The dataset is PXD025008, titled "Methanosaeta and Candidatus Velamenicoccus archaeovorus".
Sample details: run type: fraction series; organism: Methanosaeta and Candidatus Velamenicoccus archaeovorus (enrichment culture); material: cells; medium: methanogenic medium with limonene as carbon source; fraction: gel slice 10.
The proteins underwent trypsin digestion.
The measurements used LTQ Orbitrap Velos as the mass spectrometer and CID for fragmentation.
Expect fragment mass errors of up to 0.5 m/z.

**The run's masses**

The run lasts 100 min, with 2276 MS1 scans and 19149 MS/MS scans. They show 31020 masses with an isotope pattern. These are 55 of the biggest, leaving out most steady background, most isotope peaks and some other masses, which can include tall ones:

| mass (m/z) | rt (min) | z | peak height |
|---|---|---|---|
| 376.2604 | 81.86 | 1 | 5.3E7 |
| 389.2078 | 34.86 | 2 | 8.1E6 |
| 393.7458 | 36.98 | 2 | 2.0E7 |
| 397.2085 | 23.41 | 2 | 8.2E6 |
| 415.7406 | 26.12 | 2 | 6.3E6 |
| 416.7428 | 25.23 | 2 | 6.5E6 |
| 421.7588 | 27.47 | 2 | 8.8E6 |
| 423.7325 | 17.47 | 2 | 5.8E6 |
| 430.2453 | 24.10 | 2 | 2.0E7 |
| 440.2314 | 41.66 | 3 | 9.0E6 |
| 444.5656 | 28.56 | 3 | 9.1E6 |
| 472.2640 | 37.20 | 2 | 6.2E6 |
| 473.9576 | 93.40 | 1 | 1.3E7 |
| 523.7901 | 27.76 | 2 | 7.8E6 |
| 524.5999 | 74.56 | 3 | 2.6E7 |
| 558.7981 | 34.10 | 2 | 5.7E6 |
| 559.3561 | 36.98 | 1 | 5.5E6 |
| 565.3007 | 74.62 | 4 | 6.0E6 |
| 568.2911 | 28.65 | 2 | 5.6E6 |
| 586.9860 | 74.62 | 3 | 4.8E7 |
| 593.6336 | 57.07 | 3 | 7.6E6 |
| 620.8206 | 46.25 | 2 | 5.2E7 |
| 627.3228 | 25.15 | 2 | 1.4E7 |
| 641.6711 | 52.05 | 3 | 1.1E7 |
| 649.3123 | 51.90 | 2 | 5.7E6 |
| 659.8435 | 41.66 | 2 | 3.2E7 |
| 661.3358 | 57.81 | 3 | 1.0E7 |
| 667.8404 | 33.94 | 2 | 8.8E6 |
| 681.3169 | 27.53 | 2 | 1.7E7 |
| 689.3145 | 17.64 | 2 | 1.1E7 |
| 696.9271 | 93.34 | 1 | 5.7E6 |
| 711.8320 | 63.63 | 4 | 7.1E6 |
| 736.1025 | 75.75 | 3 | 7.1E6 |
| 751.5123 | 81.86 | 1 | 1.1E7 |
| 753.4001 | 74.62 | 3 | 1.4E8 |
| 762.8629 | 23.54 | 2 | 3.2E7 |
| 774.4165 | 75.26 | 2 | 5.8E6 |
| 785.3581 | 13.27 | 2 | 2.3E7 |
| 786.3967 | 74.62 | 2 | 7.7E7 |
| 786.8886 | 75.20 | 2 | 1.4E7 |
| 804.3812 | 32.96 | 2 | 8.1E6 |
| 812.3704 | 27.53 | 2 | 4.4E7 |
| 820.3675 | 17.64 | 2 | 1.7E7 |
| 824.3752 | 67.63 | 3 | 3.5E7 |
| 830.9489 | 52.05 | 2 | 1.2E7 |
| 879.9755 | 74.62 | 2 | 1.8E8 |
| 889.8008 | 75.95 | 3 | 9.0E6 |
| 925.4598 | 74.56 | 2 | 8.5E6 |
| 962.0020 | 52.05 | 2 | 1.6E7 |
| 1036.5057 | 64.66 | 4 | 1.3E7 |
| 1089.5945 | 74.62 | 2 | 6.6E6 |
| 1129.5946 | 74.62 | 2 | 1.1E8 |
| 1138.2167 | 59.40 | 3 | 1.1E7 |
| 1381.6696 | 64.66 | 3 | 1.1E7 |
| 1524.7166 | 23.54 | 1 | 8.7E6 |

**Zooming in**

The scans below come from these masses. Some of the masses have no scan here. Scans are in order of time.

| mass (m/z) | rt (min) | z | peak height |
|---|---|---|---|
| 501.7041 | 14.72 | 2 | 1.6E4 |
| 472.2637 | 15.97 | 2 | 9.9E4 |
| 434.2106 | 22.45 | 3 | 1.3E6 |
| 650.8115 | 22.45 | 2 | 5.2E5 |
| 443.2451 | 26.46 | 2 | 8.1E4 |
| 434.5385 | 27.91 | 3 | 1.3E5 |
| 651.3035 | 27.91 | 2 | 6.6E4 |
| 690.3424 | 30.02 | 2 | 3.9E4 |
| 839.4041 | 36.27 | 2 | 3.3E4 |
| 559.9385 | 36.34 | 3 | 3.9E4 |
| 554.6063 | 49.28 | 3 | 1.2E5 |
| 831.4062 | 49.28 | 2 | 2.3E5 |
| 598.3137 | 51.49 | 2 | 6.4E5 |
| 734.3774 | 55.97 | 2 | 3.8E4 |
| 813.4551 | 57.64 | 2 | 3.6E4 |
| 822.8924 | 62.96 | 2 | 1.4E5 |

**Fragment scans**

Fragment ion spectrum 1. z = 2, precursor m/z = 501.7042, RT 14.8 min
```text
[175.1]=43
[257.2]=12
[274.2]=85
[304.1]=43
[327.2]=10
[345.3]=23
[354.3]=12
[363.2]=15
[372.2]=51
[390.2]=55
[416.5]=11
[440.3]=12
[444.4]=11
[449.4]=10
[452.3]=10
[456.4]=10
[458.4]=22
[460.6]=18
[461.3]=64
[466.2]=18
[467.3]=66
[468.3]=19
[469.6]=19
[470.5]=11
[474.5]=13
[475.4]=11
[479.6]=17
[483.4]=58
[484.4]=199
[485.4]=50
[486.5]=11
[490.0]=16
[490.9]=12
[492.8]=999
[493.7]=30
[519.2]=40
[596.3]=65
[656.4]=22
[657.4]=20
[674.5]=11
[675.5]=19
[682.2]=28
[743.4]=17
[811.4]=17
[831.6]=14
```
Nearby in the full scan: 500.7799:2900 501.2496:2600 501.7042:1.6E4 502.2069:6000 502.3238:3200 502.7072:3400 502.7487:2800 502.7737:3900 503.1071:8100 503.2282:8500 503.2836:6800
Annotation: 175.1 y1 +R, 304.1 y2 +E, 467.3 y3 +Y, 596.3 y4 +E, 372.2 y5++ +M[Oxidation], 390.2 b3-NH3, 519.2 b4-NH3, 682.2 b5-NH3, 492.8 prec-H2O++, 468.3 y3 isotope
What it could be: {"QMM[Oxidation]EYER": "90%"}

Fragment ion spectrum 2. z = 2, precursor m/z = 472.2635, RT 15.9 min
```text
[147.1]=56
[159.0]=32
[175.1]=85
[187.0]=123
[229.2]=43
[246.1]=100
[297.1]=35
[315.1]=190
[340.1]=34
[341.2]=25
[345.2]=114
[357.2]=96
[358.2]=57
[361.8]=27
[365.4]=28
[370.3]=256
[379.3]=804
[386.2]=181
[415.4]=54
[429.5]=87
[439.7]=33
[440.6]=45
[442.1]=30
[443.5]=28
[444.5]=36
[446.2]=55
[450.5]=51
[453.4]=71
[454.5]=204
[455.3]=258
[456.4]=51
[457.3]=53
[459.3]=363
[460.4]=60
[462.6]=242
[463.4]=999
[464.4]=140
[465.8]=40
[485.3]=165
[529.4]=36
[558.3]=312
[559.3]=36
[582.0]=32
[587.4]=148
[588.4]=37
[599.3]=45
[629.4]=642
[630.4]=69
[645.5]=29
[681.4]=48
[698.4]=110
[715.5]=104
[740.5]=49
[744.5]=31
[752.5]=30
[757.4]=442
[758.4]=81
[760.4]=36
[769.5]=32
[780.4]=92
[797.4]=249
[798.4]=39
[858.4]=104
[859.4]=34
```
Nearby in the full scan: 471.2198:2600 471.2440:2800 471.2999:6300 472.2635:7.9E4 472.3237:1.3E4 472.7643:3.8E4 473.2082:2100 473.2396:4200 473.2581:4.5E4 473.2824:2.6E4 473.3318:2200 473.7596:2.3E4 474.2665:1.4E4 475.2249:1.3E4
Annotation: 147.1 y1 +K, 246.1 y2 +V, 345.2 y3 +V, 459.3 y4 +N, 558.3 y5 +V, 629.4 y6 +A, 757.4 y7 +Q, 379.3 y7++, 187.0 b2 +GE, 315.1 b3 +Q, 386.2 b4 +A, 485.3 b5 +V, 599.3 b6 +N, 698.4 b7 +V, 797.4 b8 +V, 229.2 y2-NH3, 297.1 b3-H2O, 681.4 b7-NH3, 780.4 b8-NH3, 159.0 a2, 457.3 a5, 463.4 prec-H2O++, 460.4 y4 isotope, 559.3 y5 isotope, 630.4 y6 isotope, 758.4 y7 isotope, 798.4 b8 isotope
What it could be: {"GEQAVNVVK": "99%"}

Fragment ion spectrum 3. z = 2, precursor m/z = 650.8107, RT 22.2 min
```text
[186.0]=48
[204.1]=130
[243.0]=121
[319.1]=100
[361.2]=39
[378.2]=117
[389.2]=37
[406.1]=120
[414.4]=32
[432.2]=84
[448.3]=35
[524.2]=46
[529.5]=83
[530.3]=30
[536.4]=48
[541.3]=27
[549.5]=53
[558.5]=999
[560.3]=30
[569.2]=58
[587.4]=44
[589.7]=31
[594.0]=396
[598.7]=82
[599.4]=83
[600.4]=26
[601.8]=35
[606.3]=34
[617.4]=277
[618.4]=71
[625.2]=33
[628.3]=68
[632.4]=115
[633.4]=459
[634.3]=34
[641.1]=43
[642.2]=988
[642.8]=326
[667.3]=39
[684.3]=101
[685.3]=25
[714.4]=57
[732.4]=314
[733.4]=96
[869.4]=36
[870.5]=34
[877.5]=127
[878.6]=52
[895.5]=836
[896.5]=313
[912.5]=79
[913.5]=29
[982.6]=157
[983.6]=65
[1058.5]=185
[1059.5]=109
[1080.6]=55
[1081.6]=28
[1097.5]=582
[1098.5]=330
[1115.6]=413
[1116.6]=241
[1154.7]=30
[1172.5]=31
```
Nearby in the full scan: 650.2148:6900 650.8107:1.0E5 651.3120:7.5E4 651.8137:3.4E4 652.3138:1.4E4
Annotation: 204.1 y2 +GK, 319.1 y3 +D, 432.2 y4 +I, 560.3 y5 +K, 617.4 y6 +G, 732.4 y7 +D, 895.5 y8 +Y, 448.3 y8++, 1058.5 y9 +Y, 1115.6 y10 +G, 558.5 y10++, 594.0 y11++ +A, 243.0 b3 +NAG, 406.1 b4 +Y, 569.2 b5 +Y, 684.3 b6 +D, 869.4 b8 +GK, 982.6 b9 +I, 1097.5 b10 +D, 599.4 y6-H2O, 714.4 y7-H2O, 877.5 y8-H2O, 389.2 b4-NH3, 667.3 b6-NH3, 1080.6 b10-NH3, 378.2 a4, 541.3 a5, 642.2 prec-H2O++, 618.4 y6 isotope, 685.3 b6 isotope, 733.4 y7 isotope, 878.6 y8-H2O isotope, 896.5 y8 isotope, 983.6 b9 isotope, 1059.5 y9 isotope, 1081.6 b10-NH3 isotope, 1098.5 b10 isotope, 1116.6 y10 isotope
What it could be: {"NAGYYDGKIDGK": "99%"}

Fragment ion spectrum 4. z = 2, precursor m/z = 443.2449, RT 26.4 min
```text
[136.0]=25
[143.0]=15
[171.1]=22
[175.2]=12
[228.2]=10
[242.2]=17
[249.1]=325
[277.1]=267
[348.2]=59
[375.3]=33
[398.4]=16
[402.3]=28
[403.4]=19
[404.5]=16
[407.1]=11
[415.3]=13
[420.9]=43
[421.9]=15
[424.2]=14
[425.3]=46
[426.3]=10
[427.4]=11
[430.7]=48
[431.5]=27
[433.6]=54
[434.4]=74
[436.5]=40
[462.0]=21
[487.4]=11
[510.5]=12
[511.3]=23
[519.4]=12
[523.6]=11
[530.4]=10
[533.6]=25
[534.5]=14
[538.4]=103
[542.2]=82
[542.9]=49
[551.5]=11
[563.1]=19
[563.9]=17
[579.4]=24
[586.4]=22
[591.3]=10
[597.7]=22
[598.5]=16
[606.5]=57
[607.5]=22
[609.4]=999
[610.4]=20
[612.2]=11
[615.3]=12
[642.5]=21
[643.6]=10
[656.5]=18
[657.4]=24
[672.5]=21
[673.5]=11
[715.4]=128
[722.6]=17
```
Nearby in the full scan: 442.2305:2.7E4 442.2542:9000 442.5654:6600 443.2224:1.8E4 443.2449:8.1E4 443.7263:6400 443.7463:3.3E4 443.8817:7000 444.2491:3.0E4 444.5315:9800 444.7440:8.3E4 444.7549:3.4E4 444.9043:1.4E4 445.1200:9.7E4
Annotation: 375.3 y3 +TVR, 538.4 y4 +Y, 609.4 y5 +A, 277.1 b2 +YI, 348.2 b3 +A, 511.3 b4 +Y, 249.1 a2, 434.4 prec-H2O++, 610.4 y5 isotope
What it could be: {"YIAYTVR": "99%"}

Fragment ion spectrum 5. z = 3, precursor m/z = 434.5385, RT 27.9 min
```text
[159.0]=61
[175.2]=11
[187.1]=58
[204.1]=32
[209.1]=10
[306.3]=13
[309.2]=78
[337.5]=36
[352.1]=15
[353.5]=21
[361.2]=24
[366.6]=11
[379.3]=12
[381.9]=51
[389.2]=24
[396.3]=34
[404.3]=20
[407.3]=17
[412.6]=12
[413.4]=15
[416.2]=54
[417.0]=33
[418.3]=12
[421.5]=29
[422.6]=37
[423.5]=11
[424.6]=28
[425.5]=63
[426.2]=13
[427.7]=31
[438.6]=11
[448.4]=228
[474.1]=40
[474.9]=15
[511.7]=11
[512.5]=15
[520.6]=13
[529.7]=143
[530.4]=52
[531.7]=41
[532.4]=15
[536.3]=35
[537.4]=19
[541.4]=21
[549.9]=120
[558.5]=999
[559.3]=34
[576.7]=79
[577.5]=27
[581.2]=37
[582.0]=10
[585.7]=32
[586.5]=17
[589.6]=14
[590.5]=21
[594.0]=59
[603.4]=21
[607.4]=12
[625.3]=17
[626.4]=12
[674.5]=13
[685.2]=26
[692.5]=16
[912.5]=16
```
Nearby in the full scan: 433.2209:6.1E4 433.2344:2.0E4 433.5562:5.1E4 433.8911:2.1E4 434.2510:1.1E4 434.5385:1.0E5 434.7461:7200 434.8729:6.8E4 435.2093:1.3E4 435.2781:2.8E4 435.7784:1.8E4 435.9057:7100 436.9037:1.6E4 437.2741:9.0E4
Compared with scan 3, the neutral mass is about 0.99 Da heavier. Recurring here: scan 3's y2, y8++, y10++ and y11++.
Annotation: 204.1 y2 +GK, 309.2 y6++, 448.4 y8++ +YD, 529.7 y9++ +Y, 558.5 y10++ +G, 594.0 y11++ +A, 685.2 b6, 549.9 b10++, 389.2 b4-H2O, 159.0 a2
What it could be: {"N[Deamidated]AGYYDGKIDGK": "98%"}

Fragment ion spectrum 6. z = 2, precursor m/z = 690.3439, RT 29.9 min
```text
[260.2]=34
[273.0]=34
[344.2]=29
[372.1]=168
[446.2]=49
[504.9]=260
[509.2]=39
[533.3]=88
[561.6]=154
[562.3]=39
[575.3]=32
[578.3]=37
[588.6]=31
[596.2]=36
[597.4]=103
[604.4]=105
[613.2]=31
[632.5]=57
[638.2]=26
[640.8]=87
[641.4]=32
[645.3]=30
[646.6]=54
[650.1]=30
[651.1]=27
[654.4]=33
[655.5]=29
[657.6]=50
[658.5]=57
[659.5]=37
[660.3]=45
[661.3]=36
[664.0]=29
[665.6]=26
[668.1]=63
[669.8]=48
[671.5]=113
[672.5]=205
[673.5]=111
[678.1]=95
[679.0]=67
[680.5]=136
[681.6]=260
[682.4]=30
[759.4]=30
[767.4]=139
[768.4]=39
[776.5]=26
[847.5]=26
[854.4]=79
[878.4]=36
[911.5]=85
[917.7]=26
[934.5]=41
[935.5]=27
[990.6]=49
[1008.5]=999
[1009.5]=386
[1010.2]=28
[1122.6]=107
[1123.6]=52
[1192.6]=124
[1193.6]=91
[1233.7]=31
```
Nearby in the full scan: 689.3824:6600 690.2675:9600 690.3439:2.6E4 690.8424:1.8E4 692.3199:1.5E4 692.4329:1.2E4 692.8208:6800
Annotation: 260.2 y2 +IK, 446.2 y4 +GE, 533.3 y5 +S, 604.4 y6 +A, 767.4 y7 +Y, 854.4 y8 +S, 911.5 y9 +G, 1008.5 y10 +P, 504.9 y10++, 1122.6 y11 +N, 561.6 y11++, 1193.6 y12 +A, 597.4 y12++, 640.8 y13++ +S, 372.1 b4, 613.2 b7 +PGS, 776.5 b8 +Y, 847.5 b9 +A, 934.5 b10 +S, 1233.7 b13 +GEI, 509.2 b6-NH3, 596.2 b7-NH3, 759.4 b8-NH3, 344.2 a4, 681.6 prec-H2O++, 768.4 y7 isotope, 935.5 b10 isotope, 1009.5 y10 isotope, 1123.6 y11 isotope
What it could be: {"VSANPGSYASGEIK": "99%"}

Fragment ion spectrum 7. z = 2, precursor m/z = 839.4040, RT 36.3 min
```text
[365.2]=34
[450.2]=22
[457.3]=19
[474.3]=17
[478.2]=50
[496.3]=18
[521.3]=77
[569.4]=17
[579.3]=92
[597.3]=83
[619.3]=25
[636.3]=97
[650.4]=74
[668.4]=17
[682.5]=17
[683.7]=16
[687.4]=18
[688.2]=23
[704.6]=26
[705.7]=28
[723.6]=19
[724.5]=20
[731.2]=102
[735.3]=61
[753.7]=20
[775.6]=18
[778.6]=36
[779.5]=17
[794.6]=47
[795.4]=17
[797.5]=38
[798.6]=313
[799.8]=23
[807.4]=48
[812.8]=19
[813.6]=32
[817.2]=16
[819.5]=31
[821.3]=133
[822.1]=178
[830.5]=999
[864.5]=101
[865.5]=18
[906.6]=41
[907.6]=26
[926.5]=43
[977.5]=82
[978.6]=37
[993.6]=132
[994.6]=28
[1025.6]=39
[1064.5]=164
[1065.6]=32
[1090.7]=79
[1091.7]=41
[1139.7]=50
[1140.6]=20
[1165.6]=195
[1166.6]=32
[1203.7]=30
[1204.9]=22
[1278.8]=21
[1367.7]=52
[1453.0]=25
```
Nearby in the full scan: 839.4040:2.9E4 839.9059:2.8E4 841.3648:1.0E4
Annotation: 521.3 y4, 636.3 y5 +D, 735.3 y6 +V, 864.5 y7 +E, 993.6 y8 +E, 1064.5 y9 +A, 1165.6 y10 +T, 1278.8 y11 +L, 619.3 y5-NH3, 496.3 b5-NH3, 597.3 b6-NH3, 797.5 b8-NH3, 926.5 b9-NH3, 1025.6 b10-NH3, 1139.7 b11-H2O, 1367.7 b13-NH3, 830.5 prec-H2O++, 865.5 y7 isotope, 994.6 y8 isotope, 1065.6 y9 isotope, 1166.6 y10 isotope
What it could be: {"QPSSLTAEEVDNIM[Oxidation]K": "99%"}

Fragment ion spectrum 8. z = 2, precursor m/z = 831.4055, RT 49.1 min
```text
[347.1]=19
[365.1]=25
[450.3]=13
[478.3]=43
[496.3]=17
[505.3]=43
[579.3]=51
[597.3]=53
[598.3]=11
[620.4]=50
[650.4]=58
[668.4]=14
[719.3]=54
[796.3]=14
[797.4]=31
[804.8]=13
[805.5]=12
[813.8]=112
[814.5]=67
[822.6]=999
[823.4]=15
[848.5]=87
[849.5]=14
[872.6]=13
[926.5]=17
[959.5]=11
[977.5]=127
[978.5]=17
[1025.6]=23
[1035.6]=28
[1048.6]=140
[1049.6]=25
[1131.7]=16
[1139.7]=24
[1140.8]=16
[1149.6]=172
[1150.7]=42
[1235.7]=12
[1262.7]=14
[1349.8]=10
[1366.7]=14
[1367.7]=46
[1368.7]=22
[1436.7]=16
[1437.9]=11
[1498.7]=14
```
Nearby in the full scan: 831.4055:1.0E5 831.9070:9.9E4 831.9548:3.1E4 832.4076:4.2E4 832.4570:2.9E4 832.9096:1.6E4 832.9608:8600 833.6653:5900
Compared with scan 7, the neutral mass is about 16.00 Da lighter. Moved by the same mass: scan 7's y4 to 505.3, y5 to 620.4, y6 to 719.3, y7 to 848.5, y8 to 977.5.
Annotation: 505.3 y4, 620.4 y5 +D, 719.3 y6 +V, 848.5 y7 +E, 977.5 y8 +E, 1048.6 y9 +A, 1149.6 y10 +T, 814.5 b8, 959.5 y8-H2O, 496.3 b5-NH3, 597.3 b6-NH3, 797.4 b8-NH3, 1025.6 b10-NH3, 1139.7 b11-H2O, 1367.7 b13-NH3, 822.6 prec-H2O++, 598.3 b6-NH3 isotope, 849.5 y7 isotope, 978.5 y8 isotope, 1049.6 y9 isotope, 1140.8 b11-H2O isotope, 1150.7 y10 isotope, 1368.7 b13-NH3 isotope
What it could be: {"QPSSLTAEEVDNIMK": "99%"}

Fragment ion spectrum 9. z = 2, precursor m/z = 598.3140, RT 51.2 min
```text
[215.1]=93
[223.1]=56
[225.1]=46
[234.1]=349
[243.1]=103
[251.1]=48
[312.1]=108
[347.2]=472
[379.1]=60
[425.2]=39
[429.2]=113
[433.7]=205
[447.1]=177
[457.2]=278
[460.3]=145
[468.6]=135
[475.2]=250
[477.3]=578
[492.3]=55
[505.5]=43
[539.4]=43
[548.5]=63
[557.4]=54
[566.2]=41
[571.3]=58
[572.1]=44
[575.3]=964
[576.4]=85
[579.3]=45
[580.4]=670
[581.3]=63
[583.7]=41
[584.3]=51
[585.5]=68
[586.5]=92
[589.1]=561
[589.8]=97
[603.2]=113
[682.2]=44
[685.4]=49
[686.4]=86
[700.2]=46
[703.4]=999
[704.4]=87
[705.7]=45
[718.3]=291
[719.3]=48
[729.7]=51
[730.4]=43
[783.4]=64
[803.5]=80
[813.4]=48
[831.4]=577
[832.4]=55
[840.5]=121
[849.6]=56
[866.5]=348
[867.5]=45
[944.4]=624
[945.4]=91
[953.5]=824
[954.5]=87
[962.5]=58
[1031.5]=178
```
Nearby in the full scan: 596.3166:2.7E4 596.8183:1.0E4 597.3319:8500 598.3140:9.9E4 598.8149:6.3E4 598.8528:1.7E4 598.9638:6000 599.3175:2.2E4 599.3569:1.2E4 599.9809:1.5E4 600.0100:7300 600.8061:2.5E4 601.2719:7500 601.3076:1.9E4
Annotation: 234.1 y2 +SK, 347.2 y3 +L, 460.3 y4 +I, 575.3 y5 +D, 703.4 y6 +Q, 866.5 y7 +Y, 433.7 y7++, 953.5 y8 +S, 477.3 y8++, 243.1 b2 +EL, 962.5 b8, 685.4 y6-H2O, 686.4 y6-NH3, 225.1 b2-H2O, 312.1 b3-H2O, 475.2 b4-H2O, 603.2 b5-H2O, 718.3 b6-H2O, 831.4 b7-H2O, 944.4 b8-H2O, 1031.5 b9-H2O, 215.1 a2, 589.1 prec-H2O++, 576.4 y5 isotope, 704.4 y6 isotope, 867.5 y7 isotope, 954.5 y8 isotope
What it could be: {"ELSYQDILSK": "99%"}

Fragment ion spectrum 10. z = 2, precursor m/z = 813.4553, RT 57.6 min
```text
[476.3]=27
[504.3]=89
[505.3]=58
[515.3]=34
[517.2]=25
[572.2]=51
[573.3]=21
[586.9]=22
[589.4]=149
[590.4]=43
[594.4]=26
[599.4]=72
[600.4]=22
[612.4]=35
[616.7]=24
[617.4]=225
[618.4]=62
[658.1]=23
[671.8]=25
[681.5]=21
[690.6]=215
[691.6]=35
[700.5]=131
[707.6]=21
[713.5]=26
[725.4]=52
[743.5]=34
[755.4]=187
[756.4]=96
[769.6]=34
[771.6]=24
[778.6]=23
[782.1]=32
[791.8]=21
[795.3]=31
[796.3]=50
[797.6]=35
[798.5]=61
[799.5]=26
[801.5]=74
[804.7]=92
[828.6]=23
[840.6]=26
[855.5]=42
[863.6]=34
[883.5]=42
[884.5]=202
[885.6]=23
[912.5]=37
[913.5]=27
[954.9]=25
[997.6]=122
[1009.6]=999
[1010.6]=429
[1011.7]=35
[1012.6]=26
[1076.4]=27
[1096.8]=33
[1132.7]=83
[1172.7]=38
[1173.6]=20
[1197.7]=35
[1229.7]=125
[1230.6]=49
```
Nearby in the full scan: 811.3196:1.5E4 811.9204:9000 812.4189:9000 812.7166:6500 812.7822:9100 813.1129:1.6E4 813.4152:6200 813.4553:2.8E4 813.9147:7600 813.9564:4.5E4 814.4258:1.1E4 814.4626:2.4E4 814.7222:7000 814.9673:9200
Annotation: 517.2 y5, 798.5 y8 +PAI, 855.5 y9 +G, 912.5 y10 +G, 1009.6 y11 +P, 1172.7 y12 +Y, 1229.7 y13 +G, 700.5 y15++ +GL, 617.4 b6, 771.6 b8 +PG, 828.6 b9 +G, 612.4 y6-H2O, 599.4 b6-H2O, 589.4 a6, 804.7 prec-H2O++, 600.4 b6-H2O isotope, 618.4 b6 isotope, 799.5 y8 isotope, 913.5 y10 isotope, 1010.6 y11 isotope, 1173.6 y12 isotope, 1230.6 y13 isotope
What it could be: {"ILGLGYPGGPAIEAAAR": "99%"}

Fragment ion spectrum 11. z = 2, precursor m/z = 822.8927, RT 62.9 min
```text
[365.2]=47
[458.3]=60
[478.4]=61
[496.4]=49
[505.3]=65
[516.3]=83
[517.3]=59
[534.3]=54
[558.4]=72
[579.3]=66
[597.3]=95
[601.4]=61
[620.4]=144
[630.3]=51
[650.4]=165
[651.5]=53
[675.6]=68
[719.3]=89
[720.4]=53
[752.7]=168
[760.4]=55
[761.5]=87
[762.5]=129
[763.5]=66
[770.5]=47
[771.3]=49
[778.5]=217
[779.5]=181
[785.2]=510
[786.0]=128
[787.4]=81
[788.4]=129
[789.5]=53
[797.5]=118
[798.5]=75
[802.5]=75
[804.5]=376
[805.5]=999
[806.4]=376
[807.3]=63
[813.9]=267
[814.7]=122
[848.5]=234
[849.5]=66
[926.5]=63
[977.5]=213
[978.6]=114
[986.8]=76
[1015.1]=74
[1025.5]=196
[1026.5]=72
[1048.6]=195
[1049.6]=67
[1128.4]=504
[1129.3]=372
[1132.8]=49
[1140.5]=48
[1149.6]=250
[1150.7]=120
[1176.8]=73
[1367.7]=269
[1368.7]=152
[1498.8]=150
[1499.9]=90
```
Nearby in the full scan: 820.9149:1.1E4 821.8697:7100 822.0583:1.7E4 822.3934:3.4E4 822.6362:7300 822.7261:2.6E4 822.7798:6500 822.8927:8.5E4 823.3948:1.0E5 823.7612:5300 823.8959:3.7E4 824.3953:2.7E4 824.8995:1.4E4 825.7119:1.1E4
Against scan 8, the neutral mass is about 17.03 Da lighter. Recurring here: scan 8's y4, y5, y7, y8, y9 and y10. Moved by the same mass: scan 8's b8 to 797.5.
Annotation: 505.3 y4, 620.4 y5 +D, 848.5 y7 +EV, 977.5 y8 +E, 1048.6 y9 +A, 1149.6 y10 +T, 675.6 y12++ +SL, 496.4 b5, 597.3 b6 +T, 797.5 b8 +AE, 926.5 b9 +E, 1025.5 b10 +V, 1140.5 b11 +D, 1367.7 b13 +NI, 1498.8 b14 +M, 365.2 b4-H2O, 478.4 b5-H2O, 579.3 b6-H2O, 650.4 b7-H2O, 719.3 y6 or y13++, 813.9 prec-H2O++, 651.5 b7-H2O isotope, 798.5 b8 isotope, 849.5 y7 isotope, 978.6 y8 isotope, 1026.5 b10 isotope, 1049.6 y9 isotope, 1150.7 y10 isotope, 1368.7 b13 isotope, 1499.9 b14 isotope
What it could be: {"[Gln->pyro-Glu]-QPSSLTAEEVDNIMK": "99%"}

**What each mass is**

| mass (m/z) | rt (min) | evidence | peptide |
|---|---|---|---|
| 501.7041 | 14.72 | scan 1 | QMM[Oxidation]EYER |
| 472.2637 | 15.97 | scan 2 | GEQAVNVVK |
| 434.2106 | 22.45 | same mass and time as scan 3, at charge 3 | NAGYYDGKIDGK |
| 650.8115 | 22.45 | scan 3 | NAGYYDGKIDGK |
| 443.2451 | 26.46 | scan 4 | YIAYTVR |
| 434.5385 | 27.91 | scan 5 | N[Deamidated]AGYYDGKIDGK |
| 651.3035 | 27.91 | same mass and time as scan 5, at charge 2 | N[Deamidated]AGYYDGKIDGK |
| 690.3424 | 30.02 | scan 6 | VSANPGSYASGEIK |
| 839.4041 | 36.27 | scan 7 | QPSSLTAEEVDNIM[Oxidation]K |
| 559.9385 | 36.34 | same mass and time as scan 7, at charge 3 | QPSSLTAEEVDNIM[Oxidation]K |
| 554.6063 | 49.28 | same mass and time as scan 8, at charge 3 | QPSSLTAEEVDNIMK |
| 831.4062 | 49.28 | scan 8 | QPSSLTAEEVDNIMK |
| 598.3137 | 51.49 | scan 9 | ELSYQDILSK |
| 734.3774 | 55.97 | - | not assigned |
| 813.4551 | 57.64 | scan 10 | ILGLGYPGGPAIEAAAR |
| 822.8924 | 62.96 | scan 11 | [Gln->pyro-Glu]-QPSSLTAEEVDNIMK |